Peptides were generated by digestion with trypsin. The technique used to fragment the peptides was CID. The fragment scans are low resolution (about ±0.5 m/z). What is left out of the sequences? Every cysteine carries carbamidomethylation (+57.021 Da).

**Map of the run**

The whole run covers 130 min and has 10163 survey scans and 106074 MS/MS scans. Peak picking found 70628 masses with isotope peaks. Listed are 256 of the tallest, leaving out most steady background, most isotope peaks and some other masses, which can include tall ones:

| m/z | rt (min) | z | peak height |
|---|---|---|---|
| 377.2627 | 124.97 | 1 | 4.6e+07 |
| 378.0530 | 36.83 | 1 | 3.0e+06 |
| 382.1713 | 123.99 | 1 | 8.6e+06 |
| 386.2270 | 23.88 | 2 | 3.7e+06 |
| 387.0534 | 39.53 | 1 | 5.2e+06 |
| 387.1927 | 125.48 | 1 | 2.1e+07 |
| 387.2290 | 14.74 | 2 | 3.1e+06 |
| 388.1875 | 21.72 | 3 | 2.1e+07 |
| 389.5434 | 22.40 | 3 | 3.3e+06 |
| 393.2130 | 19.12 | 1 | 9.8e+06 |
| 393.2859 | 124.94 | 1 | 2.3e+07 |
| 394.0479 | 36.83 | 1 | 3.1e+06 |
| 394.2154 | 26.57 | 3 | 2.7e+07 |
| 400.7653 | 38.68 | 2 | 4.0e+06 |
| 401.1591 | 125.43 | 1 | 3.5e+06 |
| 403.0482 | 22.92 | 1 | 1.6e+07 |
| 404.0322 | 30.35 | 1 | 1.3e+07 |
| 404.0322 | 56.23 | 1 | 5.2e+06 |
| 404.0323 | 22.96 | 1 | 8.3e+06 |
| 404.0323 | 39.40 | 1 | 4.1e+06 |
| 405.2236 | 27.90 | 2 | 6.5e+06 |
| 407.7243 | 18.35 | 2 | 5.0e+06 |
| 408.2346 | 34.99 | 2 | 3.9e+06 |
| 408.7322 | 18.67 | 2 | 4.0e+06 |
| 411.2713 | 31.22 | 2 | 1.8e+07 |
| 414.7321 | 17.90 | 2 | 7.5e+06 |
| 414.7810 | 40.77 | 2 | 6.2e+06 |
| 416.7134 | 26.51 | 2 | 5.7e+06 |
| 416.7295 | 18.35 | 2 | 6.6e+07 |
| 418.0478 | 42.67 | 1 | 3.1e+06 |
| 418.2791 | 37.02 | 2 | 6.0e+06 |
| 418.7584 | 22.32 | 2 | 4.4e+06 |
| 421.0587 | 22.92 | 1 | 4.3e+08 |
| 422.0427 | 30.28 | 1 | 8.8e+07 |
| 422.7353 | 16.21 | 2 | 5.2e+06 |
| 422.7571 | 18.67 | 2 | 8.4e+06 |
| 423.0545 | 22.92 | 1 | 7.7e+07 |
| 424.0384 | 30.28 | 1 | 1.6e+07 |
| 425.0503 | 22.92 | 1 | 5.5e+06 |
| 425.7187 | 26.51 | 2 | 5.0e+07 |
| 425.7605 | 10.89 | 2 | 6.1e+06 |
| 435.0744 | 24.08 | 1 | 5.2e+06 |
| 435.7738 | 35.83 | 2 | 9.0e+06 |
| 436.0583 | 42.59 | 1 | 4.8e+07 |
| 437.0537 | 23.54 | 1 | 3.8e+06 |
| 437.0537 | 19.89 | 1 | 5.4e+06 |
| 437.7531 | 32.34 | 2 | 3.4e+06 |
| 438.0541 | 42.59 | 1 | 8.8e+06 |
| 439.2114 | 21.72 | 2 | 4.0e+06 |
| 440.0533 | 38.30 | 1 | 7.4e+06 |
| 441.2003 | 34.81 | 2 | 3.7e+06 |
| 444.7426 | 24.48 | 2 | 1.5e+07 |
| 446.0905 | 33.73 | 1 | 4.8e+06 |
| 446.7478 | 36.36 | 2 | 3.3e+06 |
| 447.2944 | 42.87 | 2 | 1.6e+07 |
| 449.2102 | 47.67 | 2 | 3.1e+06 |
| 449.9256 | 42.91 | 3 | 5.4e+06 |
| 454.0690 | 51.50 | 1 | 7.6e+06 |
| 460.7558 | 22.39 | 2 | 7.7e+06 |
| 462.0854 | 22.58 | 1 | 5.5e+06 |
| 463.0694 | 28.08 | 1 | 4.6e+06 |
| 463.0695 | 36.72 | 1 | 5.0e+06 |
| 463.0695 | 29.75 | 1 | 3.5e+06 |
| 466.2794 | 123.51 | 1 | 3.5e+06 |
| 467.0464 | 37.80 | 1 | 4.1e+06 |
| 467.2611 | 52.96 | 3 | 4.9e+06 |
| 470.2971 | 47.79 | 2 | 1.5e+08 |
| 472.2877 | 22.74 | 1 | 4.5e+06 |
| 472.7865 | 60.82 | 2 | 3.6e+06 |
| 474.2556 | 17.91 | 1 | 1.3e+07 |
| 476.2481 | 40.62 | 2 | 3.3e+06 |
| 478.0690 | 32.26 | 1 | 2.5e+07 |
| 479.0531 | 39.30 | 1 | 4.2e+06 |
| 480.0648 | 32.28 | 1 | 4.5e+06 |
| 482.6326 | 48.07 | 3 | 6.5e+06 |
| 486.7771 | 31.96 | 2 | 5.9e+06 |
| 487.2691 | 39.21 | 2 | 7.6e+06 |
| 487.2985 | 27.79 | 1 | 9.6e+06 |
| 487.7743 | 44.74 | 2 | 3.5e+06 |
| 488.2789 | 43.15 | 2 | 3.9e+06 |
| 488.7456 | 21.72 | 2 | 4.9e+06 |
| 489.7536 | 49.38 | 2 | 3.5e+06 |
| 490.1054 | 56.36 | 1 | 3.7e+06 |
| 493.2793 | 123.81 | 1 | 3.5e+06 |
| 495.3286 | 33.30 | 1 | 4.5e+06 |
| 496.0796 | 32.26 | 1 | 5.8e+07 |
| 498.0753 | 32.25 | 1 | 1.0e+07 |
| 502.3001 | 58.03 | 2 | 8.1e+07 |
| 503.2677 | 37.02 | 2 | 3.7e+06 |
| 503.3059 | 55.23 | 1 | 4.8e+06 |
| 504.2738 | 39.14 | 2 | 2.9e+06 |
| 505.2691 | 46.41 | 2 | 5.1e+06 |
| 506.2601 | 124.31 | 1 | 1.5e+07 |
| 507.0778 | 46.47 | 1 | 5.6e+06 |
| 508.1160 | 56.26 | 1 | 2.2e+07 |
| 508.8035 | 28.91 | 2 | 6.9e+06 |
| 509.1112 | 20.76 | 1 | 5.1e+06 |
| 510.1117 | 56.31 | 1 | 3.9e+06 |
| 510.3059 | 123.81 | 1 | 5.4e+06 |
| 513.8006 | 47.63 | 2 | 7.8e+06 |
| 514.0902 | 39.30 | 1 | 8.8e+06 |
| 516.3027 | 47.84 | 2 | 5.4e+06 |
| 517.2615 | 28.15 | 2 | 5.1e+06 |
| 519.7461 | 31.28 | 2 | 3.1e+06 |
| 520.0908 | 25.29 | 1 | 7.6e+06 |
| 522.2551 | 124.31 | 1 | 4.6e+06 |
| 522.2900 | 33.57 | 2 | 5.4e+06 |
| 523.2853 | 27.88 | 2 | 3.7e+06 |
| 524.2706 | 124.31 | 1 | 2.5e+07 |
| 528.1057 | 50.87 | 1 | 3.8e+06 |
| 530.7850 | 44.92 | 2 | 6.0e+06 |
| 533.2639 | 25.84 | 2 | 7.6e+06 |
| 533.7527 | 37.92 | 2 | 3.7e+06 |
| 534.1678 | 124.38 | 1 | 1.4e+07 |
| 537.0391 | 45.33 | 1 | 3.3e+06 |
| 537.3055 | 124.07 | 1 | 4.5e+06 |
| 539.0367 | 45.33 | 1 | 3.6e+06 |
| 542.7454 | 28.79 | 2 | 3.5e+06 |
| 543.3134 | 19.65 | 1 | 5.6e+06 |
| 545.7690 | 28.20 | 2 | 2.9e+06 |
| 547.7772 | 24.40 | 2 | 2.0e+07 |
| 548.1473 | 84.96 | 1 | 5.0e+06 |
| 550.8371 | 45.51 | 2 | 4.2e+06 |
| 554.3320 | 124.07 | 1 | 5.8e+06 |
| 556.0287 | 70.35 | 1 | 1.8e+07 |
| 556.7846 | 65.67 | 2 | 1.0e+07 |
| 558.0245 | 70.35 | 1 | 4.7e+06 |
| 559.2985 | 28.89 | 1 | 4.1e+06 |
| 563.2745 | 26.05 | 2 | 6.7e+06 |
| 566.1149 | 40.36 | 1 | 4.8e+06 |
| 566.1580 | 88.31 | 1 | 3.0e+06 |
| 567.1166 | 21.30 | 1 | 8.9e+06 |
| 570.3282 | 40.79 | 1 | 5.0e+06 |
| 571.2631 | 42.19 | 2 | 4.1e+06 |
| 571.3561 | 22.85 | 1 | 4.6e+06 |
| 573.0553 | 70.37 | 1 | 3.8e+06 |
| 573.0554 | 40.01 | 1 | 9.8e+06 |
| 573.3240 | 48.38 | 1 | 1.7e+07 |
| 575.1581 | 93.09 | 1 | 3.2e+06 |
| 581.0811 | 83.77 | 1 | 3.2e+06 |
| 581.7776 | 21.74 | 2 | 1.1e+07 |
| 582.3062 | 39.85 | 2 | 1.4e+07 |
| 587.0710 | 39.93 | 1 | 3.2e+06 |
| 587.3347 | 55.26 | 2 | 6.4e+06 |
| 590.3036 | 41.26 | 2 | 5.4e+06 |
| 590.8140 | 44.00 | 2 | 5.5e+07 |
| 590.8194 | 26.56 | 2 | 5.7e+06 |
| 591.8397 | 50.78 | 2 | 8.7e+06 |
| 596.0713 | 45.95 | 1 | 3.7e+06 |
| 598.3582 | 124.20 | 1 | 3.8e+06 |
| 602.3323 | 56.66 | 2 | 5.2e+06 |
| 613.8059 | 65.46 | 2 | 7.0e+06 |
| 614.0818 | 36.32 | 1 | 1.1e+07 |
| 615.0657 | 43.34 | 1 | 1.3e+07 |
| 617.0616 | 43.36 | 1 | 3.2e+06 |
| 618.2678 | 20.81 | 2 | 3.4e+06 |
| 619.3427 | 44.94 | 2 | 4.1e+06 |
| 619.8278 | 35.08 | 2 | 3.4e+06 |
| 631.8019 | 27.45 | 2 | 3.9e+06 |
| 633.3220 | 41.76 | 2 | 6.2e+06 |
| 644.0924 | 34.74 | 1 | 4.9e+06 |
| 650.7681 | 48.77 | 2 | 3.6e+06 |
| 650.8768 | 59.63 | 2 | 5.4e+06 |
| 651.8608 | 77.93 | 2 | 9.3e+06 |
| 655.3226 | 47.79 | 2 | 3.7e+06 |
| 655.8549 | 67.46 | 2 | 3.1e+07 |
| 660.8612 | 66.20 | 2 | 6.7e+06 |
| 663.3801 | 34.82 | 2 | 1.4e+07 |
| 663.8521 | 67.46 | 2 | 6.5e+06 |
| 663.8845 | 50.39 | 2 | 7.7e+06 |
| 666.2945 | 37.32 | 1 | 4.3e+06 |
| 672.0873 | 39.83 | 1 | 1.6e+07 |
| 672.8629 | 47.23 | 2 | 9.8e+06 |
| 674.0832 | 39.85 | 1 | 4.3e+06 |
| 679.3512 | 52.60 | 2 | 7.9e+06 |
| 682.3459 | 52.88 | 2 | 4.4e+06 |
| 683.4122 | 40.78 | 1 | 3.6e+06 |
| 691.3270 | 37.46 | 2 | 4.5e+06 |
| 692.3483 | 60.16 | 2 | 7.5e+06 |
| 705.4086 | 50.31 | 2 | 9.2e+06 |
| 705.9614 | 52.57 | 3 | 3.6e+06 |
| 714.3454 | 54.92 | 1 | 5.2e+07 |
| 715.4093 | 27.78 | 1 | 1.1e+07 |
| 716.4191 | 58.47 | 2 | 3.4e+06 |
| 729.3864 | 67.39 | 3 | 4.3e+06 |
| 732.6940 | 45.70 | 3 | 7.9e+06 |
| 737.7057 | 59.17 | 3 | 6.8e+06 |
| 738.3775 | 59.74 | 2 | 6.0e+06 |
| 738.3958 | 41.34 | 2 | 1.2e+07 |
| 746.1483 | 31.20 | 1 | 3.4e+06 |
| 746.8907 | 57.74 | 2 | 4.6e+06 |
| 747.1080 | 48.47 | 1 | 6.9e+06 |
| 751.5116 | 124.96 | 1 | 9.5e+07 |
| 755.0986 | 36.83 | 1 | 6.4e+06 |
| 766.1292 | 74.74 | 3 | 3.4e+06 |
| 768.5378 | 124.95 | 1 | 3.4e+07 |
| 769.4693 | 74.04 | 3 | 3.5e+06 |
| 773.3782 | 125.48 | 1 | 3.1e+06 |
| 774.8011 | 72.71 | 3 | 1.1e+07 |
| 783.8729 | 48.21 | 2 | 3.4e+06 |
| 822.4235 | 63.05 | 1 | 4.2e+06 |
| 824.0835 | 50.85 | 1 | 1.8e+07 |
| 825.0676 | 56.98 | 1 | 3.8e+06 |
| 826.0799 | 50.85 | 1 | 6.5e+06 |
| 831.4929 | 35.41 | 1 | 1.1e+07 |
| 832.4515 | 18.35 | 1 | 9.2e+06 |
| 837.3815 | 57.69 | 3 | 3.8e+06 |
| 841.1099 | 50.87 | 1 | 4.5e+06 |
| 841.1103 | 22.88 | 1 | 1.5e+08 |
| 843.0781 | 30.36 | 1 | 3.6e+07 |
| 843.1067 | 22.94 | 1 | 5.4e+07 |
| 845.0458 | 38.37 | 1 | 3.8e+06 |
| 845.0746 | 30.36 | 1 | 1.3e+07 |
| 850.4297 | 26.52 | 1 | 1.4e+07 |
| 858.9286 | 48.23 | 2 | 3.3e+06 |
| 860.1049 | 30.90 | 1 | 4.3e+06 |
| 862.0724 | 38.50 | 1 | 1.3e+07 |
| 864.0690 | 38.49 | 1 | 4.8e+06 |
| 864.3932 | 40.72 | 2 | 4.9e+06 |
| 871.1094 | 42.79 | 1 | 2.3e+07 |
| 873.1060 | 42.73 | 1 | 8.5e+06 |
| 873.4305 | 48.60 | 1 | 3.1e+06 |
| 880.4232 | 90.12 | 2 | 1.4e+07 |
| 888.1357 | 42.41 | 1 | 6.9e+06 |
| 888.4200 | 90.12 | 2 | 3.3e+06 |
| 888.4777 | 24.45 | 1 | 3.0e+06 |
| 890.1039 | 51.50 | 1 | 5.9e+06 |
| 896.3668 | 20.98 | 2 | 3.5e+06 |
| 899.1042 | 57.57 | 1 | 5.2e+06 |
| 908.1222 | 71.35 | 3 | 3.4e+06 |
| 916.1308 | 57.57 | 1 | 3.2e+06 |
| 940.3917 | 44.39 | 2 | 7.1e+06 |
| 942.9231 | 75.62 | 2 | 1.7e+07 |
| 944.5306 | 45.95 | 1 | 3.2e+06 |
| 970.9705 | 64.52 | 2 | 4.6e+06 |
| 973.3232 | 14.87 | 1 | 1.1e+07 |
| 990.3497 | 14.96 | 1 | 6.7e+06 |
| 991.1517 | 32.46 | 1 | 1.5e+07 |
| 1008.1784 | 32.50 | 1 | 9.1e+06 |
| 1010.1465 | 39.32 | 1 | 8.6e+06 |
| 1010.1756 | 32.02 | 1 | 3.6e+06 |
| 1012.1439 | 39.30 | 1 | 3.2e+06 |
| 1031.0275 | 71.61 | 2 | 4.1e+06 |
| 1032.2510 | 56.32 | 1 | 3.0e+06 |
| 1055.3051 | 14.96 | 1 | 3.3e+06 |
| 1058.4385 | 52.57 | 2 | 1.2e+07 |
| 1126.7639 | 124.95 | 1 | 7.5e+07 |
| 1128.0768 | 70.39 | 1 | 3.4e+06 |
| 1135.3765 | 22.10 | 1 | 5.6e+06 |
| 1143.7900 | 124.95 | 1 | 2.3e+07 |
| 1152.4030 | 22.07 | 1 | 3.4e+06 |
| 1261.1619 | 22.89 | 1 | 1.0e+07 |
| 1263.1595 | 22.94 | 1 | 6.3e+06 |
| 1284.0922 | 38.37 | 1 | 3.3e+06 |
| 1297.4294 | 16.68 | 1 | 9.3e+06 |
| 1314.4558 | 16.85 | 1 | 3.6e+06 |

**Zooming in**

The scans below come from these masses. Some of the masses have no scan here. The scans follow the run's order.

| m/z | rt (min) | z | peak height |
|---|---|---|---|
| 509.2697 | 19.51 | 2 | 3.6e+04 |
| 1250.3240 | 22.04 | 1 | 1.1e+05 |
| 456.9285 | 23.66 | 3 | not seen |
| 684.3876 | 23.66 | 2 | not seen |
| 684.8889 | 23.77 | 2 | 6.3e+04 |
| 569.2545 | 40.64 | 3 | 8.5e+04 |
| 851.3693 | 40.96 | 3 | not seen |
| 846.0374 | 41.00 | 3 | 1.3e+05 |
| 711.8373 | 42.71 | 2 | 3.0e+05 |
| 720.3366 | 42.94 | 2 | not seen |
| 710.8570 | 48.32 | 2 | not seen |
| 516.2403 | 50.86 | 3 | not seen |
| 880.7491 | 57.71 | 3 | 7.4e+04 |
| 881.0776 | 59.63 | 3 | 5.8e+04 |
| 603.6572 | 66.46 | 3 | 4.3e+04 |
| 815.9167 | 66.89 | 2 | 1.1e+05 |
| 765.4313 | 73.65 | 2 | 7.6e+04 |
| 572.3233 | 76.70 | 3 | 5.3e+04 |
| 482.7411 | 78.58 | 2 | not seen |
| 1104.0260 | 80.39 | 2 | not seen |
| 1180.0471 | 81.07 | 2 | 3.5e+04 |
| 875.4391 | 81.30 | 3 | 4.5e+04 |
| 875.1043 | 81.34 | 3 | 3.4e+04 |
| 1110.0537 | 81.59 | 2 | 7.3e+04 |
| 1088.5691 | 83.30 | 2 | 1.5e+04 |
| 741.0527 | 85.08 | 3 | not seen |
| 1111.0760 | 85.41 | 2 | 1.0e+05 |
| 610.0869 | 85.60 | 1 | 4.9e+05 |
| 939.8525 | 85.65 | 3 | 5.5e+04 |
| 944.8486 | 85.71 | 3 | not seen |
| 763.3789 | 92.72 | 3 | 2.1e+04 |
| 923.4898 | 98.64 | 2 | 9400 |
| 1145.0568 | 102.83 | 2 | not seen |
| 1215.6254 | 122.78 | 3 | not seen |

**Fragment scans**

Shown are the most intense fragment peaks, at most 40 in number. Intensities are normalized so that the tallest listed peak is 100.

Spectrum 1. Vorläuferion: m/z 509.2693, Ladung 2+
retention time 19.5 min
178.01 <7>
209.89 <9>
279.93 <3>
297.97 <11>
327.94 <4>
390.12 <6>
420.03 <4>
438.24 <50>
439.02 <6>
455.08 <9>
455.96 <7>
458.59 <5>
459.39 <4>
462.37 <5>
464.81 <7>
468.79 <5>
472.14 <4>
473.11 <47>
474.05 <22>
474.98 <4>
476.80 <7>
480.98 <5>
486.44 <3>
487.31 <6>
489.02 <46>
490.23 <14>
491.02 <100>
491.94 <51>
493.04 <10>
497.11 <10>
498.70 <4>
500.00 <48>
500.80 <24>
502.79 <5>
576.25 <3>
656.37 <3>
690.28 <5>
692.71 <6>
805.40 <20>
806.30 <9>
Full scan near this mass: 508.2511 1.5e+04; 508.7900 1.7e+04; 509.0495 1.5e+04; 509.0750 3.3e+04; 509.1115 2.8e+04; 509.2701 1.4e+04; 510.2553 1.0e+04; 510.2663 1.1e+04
Suggested sequence: LVDNSVSQR [more likely than not]
Fragment ions: 327.94 (b3); 390.12 (y3); 472.14 (y4-NH3); 489.02 (y4); 500.00 (p-H2O++); 576.25 (y5); 690.28 (y6); 805.40 (y7); 806.30 (y7 isotope)

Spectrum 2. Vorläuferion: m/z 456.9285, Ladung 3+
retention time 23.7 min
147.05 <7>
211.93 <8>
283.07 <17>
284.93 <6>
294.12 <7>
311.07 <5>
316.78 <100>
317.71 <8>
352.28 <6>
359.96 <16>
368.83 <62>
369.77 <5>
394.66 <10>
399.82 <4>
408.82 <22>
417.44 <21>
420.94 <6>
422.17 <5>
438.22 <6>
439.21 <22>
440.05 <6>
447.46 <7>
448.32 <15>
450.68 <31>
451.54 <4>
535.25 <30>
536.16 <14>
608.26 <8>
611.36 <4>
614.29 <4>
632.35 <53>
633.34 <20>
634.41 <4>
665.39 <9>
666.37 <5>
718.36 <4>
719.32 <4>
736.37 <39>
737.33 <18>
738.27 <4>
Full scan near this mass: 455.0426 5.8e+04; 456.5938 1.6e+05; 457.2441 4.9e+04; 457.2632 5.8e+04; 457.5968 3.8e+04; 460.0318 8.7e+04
Suggested sequence: KPIDPNAPPPPPK at M+1 [almost certain]
Fragment ions: 147.05 (y1); 316.78 (y6++); 352.28 (y7++); 359.96 (b7-H2O++); 368.83 (b7++); 417.44 (b8++); 438.22 (y4); 450.68 (p-H2O+++); 535.25 (y5); 536.16 (y5 isotope); 632.35 (y6); 633.34 (y6 isotope); 665.39 (b6); 666.37 (b6 isotope); 718.36 (b7-H2O); 736.37 (b7); 737.33 (b7 isotope)

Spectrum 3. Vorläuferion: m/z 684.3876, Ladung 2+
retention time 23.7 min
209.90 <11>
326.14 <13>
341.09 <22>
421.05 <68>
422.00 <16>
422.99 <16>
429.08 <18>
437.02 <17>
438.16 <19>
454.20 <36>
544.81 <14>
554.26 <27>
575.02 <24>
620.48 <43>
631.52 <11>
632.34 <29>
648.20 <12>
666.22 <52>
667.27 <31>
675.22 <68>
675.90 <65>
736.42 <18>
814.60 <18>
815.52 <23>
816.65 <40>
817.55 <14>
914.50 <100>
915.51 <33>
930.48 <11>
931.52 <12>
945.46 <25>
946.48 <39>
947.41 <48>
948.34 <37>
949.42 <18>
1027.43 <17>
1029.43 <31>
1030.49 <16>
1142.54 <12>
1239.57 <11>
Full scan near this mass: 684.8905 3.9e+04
Suggested sequence: KPIDPNAPPPPPK [almost certain]
Fragment ions: 341.09 (y3); 438.16 (y4); 454.20 (b4); 620.48 (y12++); 632.34 (y6); 648.20 (b6-NH3); 675.22 (p-H2O++); 736.42 (b7); 914.50 (y9); 915.51 (y9 isotope); 930.48 (b9); 1027.43 (b10); 1029.43 (y10); 1030.49 (y10 isotope); 1142.54 (y11); 1239.57 (y12)

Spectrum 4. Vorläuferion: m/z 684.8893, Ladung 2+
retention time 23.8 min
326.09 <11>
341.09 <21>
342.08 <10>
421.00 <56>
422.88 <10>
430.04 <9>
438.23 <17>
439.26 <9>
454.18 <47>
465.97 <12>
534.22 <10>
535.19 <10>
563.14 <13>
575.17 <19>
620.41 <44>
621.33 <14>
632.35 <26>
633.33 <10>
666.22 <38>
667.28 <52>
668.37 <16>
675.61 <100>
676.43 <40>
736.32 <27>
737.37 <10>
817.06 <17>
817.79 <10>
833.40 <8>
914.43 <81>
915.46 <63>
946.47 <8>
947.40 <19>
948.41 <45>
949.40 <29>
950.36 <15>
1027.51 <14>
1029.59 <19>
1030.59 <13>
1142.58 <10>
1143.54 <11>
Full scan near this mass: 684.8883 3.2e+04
Suggested sequence: KPIDPNAPPPPPK at M+1 [almost certain]
Fragment ions: 341.09 (y3); 438.23 (y4); 454.18 (b4); 534.22 (b5-NH3); 535.19 (y5); 620.41 (y12++); 632.35 (y6); 633.33 (y6 isotope); 675.61 (p-H2O++); 736.32 (b7); 737.37 (b7 isotope); 833.40 (b8); 914.43 (y9); 1027.51 (b10); 1029.59 (y10); 1030.59 (y10 isotope); 1142.58 (y11)

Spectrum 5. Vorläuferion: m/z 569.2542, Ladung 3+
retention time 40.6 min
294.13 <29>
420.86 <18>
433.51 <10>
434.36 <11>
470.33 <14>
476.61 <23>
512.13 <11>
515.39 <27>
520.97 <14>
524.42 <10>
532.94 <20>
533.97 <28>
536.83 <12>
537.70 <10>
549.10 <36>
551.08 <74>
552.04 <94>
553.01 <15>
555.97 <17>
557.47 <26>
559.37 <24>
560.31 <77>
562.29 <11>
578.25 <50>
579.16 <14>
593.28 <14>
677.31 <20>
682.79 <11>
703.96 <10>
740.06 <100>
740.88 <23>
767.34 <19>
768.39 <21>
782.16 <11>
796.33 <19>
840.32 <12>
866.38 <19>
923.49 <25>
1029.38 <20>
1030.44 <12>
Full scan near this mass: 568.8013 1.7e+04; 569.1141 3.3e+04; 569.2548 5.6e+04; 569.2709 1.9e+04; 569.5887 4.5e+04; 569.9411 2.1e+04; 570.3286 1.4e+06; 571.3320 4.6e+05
Suggested sequence: YSNSDTVVYVGCGER [highly likely]
Fragment ions: 420.86 (y7++); 470.33 (y8++); 515.39 (b9++); 549.10 (b5-H2O); 555.97 (b10-H2O++); 578.25 (y5); 579.16 (y5 isotope); 593.28 (b11++); 677.31 (y6); 767.34 (b7); 840.32 (y7); 866.38 (b8); 1029.38 (b9); 1030.44 (b9 isotope)

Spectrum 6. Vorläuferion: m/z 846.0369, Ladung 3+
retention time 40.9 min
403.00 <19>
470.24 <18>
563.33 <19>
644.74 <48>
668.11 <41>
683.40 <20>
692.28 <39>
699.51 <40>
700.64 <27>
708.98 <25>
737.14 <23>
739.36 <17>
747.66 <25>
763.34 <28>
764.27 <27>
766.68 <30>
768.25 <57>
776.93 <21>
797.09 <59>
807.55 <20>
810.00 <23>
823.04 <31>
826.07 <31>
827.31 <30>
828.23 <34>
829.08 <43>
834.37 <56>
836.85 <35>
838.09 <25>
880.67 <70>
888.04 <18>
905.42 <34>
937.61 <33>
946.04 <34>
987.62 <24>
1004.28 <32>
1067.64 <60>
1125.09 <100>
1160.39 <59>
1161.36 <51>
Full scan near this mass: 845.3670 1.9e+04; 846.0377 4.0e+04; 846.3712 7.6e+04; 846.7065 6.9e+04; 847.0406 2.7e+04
Suggested sequence: SEADGDAMDLDKPANTAAAEEGTEK [almost certain]
Fragment ions: 403.00 (b4); 563.33 (y5); 644.74 (y13++); 692.28 (y6); 708.98 (b14++ or y14++); 763.34 (y7); 766.68 (y15++); 807.55 (b16-H2O++); 823.04 (y16++); 834.37 (y8); 880.67 (y17++); 905.42 (y9); 946.04 (y18++); 987.62 (b20++); 1067.64 (y21++); 1125.09 (y22++); 1160.39 (y23++)

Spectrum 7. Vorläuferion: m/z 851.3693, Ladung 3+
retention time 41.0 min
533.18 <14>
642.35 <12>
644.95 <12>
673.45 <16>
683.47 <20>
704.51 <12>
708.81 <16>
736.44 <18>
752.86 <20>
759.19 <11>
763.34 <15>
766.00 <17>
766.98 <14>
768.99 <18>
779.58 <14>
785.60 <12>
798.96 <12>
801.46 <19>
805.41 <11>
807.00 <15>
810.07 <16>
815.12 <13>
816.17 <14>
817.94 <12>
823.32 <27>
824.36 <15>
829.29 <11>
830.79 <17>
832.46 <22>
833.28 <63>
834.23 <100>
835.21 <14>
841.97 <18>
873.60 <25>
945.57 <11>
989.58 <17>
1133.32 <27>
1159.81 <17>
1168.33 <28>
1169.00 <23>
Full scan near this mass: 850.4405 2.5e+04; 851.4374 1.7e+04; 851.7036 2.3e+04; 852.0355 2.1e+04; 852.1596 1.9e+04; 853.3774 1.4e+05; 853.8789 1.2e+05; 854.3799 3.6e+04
Compared with scan 6, the neutral mass is about 16.00 Da heavier. Recurring here: that scan's y7, y8 and y13++. Shifted by that mass, divided by the ion's charge: scan 6's y22++ to 1133.32.
Suggested sequence: SEADGDAM(+15.99)DLDKPANTAAAEEGTEK [highly likely]
Fragment ions: 644.95 (y13++); 708.81 (y14++); 763.34 (y7); 779.58 (y23+++); 834.23 (y8); 835.21 (y8 isotope); 989.58 (y19++); 1133.32 (y22++); 1169.00 (y23++)

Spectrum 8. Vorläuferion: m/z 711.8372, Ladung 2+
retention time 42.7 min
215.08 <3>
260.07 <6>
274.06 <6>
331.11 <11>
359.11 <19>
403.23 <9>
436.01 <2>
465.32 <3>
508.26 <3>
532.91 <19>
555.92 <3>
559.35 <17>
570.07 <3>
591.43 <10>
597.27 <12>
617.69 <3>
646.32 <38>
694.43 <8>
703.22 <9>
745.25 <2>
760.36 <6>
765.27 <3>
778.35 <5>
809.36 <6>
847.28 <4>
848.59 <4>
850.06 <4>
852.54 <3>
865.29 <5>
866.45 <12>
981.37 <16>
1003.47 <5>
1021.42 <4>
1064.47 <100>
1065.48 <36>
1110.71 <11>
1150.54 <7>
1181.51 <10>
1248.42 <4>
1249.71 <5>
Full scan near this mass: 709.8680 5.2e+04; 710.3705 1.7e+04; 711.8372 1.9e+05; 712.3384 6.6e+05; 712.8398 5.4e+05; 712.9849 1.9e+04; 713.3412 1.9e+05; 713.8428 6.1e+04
Suggested sequence: GMAVPDSSSPYGVR [almost certain]
Fragment ions: 260.07 (b3); 274.06 (y2); 331.11 (y3 or a4); 359.11 (b4); 532.91 (y10++); 591.43 (y5); 617.69 (y12++); 745.25 (b8); 765.27 (y7); 1064.47 (y10); 1065.48 (y10 isotope); 1248.42 (b13)

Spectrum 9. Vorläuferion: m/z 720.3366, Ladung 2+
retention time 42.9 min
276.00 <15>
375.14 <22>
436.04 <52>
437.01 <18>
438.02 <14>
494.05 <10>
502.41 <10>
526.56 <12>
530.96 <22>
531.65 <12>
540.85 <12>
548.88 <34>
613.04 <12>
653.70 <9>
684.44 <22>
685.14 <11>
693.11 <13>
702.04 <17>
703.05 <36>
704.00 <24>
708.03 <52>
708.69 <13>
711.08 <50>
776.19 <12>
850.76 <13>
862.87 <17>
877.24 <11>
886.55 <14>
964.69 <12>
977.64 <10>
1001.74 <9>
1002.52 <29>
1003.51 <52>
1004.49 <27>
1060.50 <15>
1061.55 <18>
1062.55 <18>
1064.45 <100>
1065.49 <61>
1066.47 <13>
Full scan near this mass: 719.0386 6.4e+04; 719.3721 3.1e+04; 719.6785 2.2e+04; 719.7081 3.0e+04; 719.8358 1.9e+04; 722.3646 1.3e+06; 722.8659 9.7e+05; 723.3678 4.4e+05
Suggested sequence: no peptide assigned

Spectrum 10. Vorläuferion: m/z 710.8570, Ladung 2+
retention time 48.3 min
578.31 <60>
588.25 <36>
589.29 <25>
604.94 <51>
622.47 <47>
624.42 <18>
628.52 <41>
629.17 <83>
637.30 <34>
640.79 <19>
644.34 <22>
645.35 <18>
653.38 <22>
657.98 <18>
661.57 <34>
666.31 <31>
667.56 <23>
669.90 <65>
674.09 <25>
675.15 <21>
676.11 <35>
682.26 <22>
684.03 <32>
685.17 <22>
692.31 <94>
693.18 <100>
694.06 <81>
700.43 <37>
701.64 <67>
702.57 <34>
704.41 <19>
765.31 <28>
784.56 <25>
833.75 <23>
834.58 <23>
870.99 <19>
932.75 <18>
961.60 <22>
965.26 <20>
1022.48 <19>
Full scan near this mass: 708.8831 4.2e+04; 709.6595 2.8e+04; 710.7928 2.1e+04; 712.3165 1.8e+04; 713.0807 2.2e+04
Suggested sequence: VLGEGSLQGEEFR [more likely than not]
Fragment ions: 604.94 (y11++); 637.30 (y5); 661.57 (y12++); 701.64 (p-H2O++); 765.31 (y6); 784.56 (b8); 1022.48 (y9)

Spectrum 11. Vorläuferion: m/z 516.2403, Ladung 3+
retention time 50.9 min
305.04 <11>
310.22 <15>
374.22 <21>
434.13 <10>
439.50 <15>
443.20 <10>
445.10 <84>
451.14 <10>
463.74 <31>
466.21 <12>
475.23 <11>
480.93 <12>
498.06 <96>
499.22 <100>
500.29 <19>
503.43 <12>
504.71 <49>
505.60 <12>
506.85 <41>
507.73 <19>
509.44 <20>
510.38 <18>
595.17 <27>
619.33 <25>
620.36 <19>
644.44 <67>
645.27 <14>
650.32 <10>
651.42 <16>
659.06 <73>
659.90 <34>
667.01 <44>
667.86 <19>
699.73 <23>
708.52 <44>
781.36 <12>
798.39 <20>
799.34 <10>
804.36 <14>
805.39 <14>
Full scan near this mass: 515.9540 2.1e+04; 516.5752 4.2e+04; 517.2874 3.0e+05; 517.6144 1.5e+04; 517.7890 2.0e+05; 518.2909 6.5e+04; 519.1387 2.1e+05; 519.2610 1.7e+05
Suggested sequence: MQDFPFYDKPMK [highly likely]
Fragment ions: 503.43 (y4); 619.33 (b5); 644.44 (y10++); 708.52 (y11++); 781.36 (y6)

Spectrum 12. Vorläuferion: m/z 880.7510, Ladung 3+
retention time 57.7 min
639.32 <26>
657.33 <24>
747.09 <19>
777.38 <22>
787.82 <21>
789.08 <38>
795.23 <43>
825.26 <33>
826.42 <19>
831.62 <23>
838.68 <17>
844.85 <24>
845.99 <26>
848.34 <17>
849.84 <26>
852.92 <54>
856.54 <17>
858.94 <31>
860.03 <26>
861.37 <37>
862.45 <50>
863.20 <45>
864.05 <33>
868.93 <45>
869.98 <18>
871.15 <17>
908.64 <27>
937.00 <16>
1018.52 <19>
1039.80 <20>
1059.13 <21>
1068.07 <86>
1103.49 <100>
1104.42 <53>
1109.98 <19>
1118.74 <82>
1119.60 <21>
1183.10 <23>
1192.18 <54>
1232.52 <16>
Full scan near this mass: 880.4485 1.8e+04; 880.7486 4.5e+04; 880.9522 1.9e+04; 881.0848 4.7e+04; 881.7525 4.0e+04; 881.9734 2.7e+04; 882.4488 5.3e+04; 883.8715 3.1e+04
Suggested sequence: SGIFTGTCGTALDHGVAAVGYGTENGK [highly likely]
Fragment ions: 787.82 (b16++); 795.23 (y24+++); 825.26 (y8); 826.42 (y8 isotope); 858.94 (b18++); 908.64 (b19++); 937.00 (b20++); 1018.52 (b21++); 1039.80 (y21++); 1068.07 (y22++); 1118.74 (y23++); 1192.18 (y24++)

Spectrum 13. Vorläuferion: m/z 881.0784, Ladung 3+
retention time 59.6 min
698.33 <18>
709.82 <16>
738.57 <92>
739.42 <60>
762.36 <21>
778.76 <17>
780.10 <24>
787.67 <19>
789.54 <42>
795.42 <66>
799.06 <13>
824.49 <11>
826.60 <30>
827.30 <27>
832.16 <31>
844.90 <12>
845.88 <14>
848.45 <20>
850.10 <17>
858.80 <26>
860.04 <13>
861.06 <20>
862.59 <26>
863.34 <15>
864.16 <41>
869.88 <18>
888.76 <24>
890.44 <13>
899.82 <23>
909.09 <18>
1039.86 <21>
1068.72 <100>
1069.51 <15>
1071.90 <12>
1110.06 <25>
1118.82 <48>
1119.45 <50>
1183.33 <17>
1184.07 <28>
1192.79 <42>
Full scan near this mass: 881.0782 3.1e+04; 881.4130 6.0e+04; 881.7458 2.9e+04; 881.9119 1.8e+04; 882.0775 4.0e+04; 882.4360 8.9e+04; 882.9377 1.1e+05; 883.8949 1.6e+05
Suggested sequence: SGIFTGTCGTALDHGVAAVGYGTEN(+0.98)GK [more likely than not]
Fragment ions: 709.82 (b14++); 738.57 (y15++ or b15++); 824.49 (b8); 826.60 (y8); 850.10 (b18-H2O++); 858.80 (b18++); 1039.86 (y21++); 1068.72 (y22++); 1119.45 (y23++); 1192.79 (y24++)

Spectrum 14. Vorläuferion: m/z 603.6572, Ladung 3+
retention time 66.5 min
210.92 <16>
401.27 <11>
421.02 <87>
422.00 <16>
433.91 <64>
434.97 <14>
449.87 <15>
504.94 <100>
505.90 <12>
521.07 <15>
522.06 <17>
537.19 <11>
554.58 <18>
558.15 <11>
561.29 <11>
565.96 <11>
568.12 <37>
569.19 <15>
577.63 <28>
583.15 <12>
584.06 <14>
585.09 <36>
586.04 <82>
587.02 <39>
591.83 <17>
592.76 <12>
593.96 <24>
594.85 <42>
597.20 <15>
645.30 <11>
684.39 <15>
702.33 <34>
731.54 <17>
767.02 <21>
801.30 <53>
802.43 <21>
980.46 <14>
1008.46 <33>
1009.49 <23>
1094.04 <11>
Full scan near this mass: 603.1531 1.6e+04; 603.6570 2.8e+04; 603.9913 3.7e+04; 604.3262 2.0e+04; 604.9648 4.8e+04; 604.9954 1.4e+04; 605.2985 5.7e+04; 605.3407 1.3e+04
Suggested sequence: YIAPEQVPVQFGGLYK [highly likely]
Fragment ions: 401.27 (b7++); 449.87 (b8++); 504.94 (y9++); 537.19 (y5); 554.58 (y10++ or b10-H2O++); 684.39 (y6); 702.33 (b6); 731.54 (y13++); 767.02 (y14++); 801.30 (b7); 802.43 (b7 isotope); 1008.46 (y9); 1009.49 (y9 isotope)

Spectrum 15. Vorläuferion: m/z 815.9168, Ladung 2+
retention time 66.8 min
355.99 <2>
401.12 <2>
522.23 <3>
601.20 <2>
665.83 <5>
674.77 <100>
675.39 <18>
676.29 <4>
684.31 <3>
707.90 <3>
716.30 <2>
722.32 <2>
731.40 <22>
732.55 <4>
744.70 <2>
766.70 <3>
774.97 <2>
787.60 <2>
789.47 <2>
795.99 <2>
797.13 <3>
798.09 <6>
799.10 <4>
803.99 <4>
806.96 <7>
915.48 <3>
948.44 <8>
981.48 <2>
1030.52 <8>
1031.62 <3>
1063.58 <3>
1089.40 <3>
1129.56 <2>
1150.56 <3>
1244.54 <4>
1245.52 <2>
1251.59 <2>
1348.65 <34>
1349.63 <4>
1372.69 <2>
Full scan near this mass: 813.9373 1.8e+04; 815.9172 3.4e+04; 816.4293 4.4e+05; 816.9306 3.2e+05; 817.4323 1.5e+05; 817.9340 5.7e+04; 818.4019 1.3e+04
Suggested sequence: SEGLDVDEGGLTALVR [highly likely]
Fragment ions: 601.20 (b6); 707.90 (y14++); 716.30 (b7); 806.96 (p-H2O++); 915.48 (y9); 1030.52 (y10); 1031.62 (y10 isotope); 1129.56 (y11)

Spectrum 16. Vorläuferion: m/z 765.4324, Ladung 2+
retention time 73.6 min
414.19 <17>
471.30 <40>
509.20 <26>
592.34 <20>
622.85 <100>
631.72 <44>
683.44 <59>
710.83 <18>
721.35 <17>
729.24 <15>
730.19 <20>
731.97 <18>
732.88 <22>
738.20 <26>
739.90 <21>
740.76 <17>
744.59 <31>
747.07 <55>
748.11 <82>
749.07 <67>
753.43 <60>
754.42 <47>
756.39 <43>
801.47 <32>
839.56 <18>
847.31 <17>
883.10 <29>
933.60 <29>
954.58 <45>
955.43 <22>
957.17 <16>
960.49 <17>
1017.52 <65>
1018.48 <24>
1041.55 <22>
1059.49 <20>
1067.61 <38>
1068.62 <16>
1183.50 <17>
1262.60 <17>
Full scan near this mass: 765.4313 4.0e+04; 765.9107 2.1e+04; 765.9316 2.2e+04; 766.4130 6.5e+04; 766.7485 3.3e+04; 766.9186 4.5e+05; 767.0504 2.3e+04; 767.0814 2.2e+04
Suggested sequence: EYGLIDGVIVNPLK [almost certain]
Fragment ions: 471.30 (y4); 683.44 (y6); 756.39 (p-H2O++); 839.56 (y8); 847.31 (b8); 954.58 (y9); 955.43 (y9 isotope); 960.49 (b9); 1041.55 (b10-H2O); 1059.49 (b10); 1067.61 (y10); 1068.62 (y10 isotope)

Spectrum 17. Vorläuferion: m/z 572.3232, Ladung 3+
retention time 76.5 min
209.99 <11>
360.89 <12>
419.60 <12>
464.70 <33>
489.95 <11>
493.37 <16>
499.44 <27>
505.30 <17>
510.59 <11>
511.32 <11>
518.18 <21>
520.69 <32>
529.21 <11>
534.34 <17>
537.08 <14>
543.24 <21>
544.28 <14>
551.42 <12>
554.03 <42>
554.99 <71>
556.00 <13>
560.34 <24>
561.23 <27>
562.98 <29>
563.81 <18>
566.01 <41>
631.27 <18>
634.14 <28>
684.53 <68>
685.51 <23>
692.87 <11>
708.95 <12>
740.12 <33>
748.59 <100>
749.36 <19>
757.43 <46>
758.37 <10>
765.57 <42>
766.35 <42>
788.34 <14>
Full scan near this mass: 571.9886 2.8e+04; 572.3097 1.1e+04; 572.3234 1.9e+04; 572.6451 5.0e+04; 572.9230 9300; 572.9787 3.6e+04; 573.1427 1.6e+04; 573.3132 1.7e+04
Suggested sequence: AFQTILSDIHQIISK at M+1 [almost certain]
Fragment ions: 499.44 (y13+++); 520.69 (y9++); 543.24 (b5-H2O); 554.99 (b10-H2O++); 561.23 (b5); 566.01 (p-H2O+++); 634.14 (y11++); 684.53 (y12++ or b12++); 748.59 (y13++)

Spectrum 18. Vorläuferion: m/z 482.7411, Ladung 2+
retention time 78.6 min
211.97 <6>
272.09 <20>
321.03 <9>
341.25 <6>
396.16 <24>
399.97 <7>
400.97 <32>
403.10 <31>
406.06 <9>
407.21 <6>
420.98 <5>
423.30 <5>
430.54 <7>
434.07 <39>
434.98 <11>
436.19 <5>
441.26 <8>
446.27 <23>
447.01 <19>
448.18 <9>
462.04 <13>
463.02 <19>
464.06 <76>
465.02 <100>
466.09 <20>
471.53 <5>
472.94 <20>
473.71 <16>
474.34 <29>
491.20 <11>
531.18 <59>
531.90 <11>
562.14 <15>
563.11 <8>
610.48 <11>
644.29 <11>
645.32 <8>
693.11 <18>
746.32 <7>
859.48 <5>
Suggested sequence: (+42.01)-MFLGAMPR [almost certain]
Fragment ions: 272.09 (y2); 321.03 (b2); 396.16 (y7++); 403.10 (y3); 406.06 (a3); 434.07 (b3); 434.98 (b3 isotope); 491.20 (b4); 531.18 (y5); 562.14 (b5); 644.29 (y6); 693.11 (b6)

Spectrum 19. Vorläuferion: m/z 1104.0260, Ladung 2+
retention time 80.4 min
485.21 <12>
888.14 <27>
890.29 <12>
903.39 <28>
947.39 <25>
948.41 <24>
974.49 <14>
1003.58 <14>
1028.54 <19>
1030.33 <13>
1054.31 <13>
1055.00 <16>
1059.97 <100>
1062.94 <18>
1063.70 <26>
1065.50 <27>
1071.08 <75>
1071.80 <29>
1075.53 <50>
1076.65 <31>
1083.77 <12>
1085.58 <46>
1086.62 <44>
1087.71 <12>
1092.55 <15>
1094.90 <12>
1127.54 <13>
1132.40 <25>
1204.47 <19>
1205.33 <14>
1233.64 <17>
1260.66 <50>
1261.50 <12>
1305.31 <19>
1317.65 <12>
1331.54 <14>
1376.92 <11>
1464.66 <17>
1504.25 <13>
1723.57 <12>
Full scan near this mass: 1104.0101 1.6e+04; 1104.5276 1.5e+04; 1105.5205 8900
Suggested sequence: FTAEDVAAAAGGATAAGASLQEID [about even]
Fragment ions: 903.39 (y9); 947.39 (b10); 974.49 (y10); 1075.53 (y11); 1076.65 (y11 isotope); 1094.90 (p-H2O++); 1132.40 (b13); 1233.64 (b14); 1260.66 (y14); 1261.50 (y14 isotope); 1331.54 (y15)

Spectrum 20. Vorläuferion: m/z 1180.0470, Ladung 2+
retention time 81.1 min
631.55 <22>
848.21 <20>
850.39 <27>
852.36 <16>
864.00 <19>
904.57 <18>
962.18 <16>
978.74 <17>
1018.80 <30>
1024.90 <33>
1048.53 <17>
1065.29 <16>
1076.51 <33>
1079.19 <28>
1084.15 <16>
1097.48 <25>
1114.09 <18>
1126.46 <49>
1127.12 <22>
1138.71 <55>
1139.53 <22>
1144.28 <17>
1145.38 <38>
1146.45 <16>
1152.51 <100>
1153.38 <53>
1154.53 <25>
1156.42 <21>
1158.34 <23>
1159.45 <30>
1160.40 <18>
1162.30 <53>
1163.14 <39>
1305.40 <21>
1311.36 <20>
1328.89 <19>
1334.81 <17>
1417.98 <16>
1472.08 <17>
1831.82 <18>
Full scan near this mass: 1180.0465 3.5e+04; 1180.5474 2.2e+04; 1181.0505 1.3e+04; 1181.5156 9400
Suggested sequence: EANGDDSQPLEGQRKWQASSR [less likely]; GSADDFTTGGNMGVSGVSWPIFR at M+1 [less likely]
Fragment ions (first sequence): 1018.80 (y8); 1156.42 (b11)

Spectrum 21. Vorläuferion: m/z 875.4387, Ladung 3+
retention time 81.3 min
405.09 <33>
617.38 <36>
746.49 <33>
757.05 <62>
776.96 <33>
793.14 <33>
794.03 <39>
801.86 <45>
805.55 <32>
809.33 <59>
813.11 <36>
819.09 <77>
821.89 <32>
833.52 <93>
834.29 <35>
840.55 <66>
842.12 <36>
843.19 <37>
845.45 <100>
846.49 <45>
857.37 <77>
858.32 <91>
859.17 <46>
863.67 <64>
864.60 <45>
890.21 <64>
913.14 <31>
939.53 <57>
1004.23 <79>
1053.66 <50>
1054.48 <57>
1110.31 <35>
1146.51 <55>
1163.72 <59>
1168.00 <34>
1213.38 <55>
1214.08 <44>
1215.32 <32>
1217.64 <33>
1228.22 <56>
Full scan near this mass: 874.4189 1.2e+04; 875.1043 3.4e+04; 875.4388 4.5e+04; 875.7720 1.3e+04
Suggested sequence: VVVGSEDLAANHDVMQIVEVLDDR at M+1 [almost certain]
Fragment ions: 405.09 (y3); 617.38 (y5); 746.49 (y6); 809.33 (y22+++); 833.52 (b16++); 842.12 (y14++); 845.45 (y7); 846.49 (y7 isotope); 890.21 (b17++); 913.14 (y16++); 939.53 (b18++); 1004.23 (b19++); 1053.66 (b20++); 1110.31 (b21++); 1163.72 (y21++); 1168.00 (b22++); 1213.38 (y22++); 1217.64 (y10)

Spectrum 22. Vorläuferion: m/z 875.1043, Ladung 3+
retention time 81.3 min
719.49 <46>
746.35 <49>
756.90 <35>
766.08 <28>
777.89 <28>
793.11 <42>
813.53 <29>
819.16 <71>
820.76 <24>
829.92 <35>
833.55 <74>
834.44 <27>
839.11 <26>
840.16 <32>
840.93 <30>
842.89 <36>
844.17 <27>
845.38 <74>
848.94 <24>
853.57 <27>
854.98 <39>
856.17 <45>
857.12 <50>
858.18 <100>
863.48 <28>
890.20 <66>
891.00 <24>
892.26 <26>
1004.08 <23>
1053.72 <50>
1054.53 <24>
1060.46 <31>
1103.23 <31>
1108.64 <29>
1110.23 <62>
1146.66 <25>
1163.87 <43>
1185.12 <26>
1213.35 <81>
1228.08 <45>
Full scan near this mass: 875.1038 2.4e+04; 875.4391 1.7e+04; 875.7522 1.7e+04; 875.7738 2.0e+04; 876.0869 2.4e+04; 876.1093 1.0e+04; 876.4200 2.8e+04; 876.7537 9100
Suggested sequence: VVVGSEDLAANHDVMQIVEVLDDR [more likely than not]
Fragment ions: 746.35 (y6); 833.55 (b16++); 845.38 (y7); 890.20 (b17++); 1004.08 (b19++); 1053.72 (b20++); 1110.23 (b21++); 1163.87 (y21++); 1213.35 (y22++)

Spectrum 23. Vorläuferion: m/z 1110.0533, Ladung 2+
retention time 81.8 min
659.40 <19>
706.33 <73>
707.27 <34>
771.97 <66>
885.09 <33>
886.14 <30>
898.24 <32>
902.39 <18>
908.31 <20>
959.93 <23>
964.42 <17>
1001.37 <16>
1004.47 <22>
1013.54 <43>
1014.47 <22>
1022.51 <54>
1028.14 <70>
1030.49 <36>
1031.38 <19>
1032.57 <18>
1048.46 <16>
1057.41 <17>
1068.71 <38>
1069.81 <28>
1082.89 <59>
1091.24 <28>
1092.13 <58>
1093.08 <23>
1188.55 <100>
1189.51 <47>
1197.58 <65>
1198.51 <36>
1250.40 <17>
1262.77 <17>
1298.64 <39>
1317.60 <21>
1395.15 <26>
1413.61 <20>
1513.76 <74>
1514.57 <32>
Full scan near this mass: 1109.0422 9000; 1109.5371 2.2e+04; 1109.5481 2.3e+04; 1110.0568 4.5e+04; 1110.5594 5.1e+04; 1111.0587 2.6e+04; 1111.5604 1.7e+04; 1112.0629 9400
Suggested sequence: SEILESFDTPSPPIPSFDLK [highly likely]
Fragment ions: 659.40 (b6); 706.33 (y6); 707.27 (y6 isotope); 1004.47 (b9-H2O); 1013.54 (y9); 1014.47 (y9 isotope); 1022.51 (b9); 1188.55 (b11-H2O); 1189.51 (b11-H2O isotope); 1197.58 (y11); 1198.51 (y11 isotope); 1298.64 (y12); 1413.61 (y13); 1513.76 (b14); 1514.57 (b14 isotope)

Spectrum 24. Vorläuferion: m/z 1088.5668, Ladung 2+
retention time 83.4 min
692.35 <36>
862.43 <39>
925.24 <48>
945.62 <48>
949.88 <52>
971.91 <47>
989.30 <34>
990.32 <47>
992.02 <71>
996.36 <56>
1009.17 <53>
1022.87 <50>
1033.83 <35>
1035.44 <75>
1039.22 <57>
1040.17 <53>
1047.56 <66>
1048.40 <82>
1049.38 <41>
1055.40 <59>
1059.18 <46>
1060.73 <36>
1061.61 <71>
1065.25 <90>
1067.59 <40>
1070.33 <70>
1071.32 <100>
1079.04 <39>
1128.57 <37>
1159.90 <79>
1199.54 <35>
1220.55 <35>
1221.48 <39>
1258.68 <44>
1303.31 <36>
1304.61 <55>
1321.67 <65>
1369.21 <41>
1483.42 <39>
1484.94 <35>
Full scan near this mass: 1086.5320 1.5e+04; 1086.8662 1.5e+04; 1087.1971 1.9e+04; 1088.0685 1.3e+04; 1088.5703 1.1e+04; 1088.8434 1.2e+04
Suggested sequence: VIVDEGAGLTGDVSAVEQFIR at M+1 [more likely than not]
Fragment ions: 692.35 (y5); 862.43 (y7); 1048.40 (y9); 1049.38 (y9 isotope); 1079.04 (p-H2O++); 1220.55 (y11); 1321.67 (y12)

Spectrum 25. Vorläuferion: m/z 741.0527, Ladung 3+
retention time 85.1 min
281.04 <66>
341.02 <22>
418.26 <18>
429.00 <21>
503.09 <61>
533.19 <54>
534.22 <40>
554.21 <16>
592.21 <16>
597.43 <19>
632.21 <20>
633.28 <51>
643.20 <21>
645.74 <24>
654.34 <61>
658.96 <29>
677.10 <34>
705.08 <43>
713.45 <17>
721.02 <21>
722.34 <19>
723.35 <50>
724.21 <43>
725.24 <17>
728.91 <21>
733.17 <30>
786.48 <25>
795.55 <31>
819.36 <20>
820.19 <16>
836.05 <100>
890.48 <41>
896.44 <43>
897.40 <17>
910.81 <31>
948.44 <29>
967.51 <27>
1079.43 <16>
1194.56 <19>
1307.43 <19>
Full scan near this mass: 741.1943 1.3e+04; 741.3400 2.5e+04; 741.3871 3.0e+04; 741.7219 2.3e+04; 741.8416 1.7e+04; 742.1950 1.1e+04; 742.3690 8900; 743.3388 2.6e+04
Suggested sequence: AAAGLGAAASLLSASLYTVDGGER [highly likely]
Fragment ions: 418.26 (y4); 533.19 (y5); 554.21 (b14-H2O++); 632.21 (y6); 654.34 (b9); 713.45 (a10); 723.35 (b10-H2O); 786.48 (b18-H2O++); 795.55 (b18++); 836.05 (b19-H2O++); 896.44 (y8); 897.40 (y8 isotope); 967.51 (b12); 1079.43 (y10-NH3); 1194.56 (b15-H2O)

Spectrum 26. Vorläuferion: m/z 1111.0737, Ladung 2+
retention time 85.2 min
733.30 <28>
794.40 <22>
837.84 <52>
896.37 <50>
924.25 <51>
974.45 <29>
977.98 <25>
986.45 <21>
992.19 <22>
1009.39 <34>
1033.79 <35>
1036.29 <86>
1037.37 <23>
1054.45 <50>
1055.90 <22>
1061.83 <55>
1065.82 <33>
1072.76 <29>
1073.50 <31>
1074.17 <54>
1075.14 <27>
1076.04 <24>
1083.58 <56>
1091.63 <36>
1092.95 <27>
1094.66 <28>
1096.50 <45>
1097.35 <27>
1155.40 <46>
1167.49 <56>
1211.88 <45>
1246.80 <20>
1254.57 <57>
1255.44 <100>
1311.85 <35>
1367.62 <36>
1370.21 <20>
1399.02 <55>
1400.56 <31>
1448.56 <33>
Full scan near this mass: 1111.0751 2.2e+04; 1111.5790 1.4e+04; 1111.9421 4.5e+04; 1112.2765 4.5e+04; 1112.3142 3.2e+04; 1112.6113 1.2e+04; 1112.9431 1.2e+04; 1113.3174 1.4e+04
Suggested sequence: AAAGLGAAASLLSASLYTVDGGER [highly likely]
Fragment ions: 733.30 (y7); 896.37 (y8); 1009.39 (y9); 1054.45 (b13); 1096.50 (y10); 1097.35 (y10 isotope); 1167.49 (y11); 1254.57 (y12); 1367.62 (y13)

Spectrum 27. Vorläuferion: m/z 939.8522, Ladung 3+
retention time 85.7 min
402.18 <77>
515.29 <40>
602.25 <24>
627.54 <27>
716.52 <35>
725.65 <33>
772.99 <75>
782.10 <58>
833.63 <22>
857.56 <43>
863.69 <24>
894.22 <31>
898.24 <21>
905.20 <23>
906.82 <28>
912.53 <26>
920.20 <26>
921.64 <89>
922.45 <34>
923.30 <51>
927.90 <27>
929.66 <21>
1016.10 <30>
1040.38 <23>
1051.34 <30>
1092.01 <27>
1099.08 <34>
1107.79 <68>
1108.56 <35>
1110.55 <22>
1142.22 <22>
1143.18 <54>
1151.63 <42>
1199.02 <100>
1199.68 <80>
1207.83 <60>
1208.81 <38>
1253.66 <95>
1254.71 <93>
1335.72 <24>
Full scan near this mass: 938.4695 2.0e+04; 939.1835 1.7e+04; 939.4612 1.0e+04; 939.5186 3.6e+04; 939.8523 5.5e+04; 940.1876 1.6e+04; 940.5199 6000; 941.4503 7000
Suggested sequence: LGIPTAMHNLGGVTSLPDLAAALSIPASK at M+2 [highly likely]
Fragment ions: 402.18 (y4); 515.29 (y5); 602.25 (y6); 627.54 (y13++); 716.52 (b15-H2O++); 725.65 (b15++); 782.10 (b16++); 857.56 (y9); 1051.34 (b22++); 1107.79 (b23++); 1142.22 (b24-H2O++); 1207.83 (b25++); 1253.66 (y13); 1254.71 (y13 isotope); 1335.72 (b28++)

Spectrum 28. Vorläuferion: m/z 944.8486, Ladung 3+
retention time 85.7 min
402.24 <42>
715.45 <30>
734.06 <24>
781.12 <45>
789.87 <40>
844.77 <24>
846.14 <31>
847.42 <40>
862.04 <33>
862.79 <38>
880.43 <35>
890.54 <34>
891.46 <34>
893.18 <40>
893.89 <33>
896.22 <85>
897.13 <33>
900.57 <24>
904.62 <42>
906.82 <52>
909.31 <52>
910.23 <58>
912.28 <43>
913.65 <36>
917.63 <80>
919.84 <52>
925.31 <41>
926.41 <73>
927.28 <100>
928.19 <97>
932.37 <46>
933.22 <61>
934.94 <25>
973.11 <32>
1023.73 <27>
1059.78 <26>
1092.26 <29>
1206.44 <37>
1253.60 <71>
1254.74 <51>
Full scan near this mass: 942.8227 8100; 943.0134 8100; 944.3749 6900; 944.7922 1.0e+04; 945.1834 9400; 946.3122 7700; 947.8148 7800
Suggested sequence: LGIPTAM(+15.99)HNLGGVTSLPDLAAALSIPASK at M+1 [about even]
Fragment ions: 402.24 (y4); 715.45 (y7); 789.87 (b16++); 896.22 (b18++); 906.82 (y28+++); 1023.73 (b21++); 1253.60 (y13); 1254.74 (y13 isotope)

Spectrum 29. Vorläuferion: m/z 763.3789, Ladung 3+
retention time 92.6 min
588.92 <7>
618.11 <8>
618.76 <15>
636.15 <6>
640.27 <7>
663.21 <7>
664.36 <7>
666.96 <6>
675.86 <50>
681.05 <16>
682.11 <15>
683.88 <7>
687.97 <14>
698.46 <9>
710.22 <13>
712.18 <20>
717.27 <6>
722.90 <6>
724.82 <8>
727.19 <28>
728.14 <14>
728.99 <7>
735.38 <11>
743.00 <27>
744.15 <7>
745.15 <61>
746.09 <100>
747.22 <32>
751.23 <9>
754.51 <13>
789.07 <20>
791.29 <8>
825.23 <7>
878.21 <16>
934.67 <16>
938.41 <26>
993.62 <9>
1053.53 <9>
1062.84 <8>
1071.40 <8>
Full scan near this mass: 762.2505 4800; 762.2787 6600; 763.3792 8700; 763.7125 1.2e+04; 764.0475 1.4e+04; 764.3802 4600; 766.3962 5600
Suggested sequence: NGELANLLIDPEFAQEIMDR [highly likely]
Fragment ions: 618.11 (y10++); 640.27 (b12++); 663.21 (y5); 675.86 (y11++); 712.18 (b7); 789.07 (y13++); 791.29 (y6); 825.23 (b8); 878.21 (b16++); 934.67 (b17++); 938.41 (b9); 1053.53 (b10)

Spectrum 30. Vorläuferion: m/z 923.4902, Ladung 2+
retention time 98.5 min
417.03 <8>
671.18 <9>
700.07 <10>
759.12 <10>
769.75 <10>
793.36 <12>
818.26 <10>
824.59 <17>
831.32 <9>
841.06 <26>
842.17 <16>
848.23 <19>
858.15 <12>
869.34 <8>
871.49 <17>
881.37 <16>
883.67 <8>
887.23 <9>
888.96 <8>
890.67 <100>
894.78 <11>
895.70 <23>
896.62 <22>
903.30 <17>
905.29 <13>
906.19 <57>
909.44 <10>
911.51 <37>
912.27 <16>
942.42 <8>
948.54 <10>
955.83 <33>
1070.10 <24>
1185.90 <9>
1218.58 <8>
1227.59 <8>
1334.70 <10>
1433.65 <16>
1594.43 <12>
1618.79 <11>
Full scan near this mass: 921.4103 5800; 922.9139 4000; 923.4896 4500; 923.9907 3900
Suggested sequence: NLANPTALMLSAVMMLR [about even]
Fragment ions: 909.44 (b9-NH3); 1218.58 (y11-NH3); 1433.65 (y13); 1618.79 (y15)

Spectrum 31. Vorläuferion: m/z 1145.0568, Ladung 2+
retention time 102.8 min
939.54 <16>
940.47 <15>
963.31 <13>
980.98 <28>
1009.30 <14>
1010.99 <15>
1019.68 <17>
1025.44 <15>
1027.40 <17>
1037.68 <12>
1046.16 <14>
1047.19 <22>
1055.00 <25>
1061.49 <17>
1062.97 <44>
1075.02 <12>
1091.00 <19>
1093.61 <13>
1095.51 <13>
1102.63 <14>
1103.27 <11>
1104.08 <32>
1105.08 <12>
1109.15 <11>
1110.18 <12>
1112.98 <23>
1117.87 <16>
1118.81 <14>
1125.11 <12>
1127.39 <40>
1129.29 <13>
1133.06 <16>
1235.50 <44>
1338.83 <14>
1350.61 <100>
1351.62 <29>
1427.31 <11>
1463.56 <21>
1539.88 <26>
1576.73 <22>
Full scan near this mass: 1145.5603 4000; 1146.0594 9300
Suggested sequence: N(+0.98)GELANLLIDPEFAQEIMDR [about even]; NGELAN(+0.98)LLIDPEFAQEIMDR [less likely]
Fragment ions (first sequence): 939.54 (b9); 1009.30 (y8); 1235.50 (y10); 1350.61 (y11); 1351.62 (y11 isotope); 1463.56 (y12); 1576.73 (y13)

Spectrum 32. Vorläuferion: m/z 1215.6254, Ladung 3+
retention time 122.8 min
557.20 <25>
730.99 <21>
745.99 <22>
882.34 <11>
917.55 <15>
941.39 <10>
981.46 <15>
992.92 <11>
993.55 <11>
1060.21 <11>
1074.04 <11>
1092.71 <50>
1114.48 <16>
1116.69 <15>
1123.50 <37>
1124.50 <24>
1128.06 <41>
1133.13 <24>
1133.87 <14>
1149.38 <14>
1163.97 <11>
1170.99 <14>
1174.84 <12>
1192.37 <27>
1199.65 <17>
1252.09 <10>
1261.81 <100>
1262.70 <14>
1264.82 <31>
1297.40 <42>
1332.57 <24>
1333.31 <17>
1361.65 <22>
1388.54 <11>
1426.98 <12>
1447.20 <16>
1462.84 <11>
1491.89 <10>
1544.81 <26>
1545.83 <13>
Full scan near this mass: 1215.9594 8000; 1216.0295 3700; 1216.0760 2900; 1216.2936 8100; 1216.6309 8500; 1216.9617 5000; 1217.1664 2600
Suggested sequence: (+42.01)-AEENAPVEVAAPVAAPTPVLGEPMDLMTALQLVMK [highly likely]
Fragment ions: 557.20 (b5); 745.99 (y13++); 882.34 (b8); 981.46 (b9); 993.55 (y18++); 1092.71 (y20++); 1123.50 (b11); 1124.50 (b11 isotope); 1128.06 (y21++); 1163.97 (y22++); 1192.37 (b24++); 1261.81 (y24++); 1297.40 (y25++); 1332.57 (y26++); 1447.20 (y28++); 1544.81 (y30++)

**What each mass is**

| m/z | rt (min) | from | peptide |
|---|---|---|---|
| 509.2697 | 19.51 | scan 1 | LVDNSVSQR (uncertain) |
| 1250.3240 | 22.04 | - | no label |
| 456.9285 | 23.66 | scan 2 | KPIDPNAPPPPPK at M+1 |
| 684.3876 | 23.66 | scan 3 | KPIDPNAPPPPPK |
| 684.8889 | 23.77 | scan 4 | KPIDPNAPPPPPK at M+1 |
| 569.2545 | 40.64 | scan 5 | YSNSDTVVYVGCGER |
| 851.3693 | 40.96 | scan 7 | SEADGDAM(+15.99)DLDKPANTAAAEEGTEK |
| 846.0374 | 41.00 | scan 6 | SEADGDAMDLDKPANTAAAEEGTEK |
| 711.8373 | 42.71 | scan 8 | GMAVPDSSSPYGVR |
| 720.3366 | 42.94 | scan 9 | no label |
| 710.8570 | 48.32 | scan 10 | VLGEGSLQGEEFR (uncertain) |
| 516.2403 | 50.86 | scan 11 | MQDFPFYDKPMK |
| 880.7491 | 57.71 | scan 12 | SGIFTGTCGTALDHGVAAVGYGTENGK |
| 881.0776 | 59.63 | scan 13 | SGIFTGTCGTALDHGVAAVGYGTEN(+0.98)GK (uncertain) |
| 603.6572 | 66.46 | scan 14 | YIAPEQVPVQFGGLYK |
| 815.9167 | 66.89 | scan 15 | SEGLDVDEGGLTALVR |
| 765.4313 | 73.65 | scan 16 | EYGLIDGVIVNPLK |
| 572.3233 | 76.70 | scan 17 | AFQTILSDIHQIISK at M+1 |
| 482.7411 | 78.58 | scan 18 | (+42.01)-MFLGAMPR |
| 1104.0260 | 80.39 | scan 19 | FTAEDVAAAAGGATAAGASLQEID (uncertain) |
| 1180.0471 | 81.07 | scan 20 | EANGDDSQPLEGQRKWQASSR (only a guess) |
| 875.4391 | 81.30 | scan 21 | VVVGSEDLAANHDVMQIVEVLDDR at M+1 |
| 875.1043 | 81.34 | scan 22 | VVVGSEDLAANHDVMQIVEVLDDR (uncertain) |
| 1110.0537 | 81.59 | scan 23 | SEILESFDTPSPPIPSFDLK |
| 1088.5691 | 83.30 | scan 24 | VIVDEGAGLTGDVSAVEQFIR at M+1 (uncertain) |
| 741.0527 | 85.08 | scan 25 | AAAGLGAAASLLSASLYTVDGGER |
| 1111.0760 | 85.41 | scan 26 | AAAGLGAAASLLSASLYTVDGGER |
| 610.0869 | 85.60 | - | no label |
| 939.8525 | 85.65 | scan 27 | LGIPTAMHNLGGVTSLPDLAAALSIPASK at M+2 |
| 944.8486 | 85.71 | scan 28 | LGIPTAM(+15.99)HNLGGVTSLPDLAAALSIPASK at M+1 (uncertain) |
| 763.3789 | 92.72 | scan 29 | NGELANLLIDPEFAQEIMDR |
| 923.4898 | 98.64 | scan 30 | NLANPTALMLSAVMMLR (uncertain) |
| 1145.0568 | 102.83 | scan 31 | N(+0.98)GELANLLIDPEFAQEIMDR (uncertain) |
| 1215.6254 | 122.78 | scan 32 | (+42.01)-AEENAPVEVAAPVAAPTPVLGEPMDLMTALQLVMK |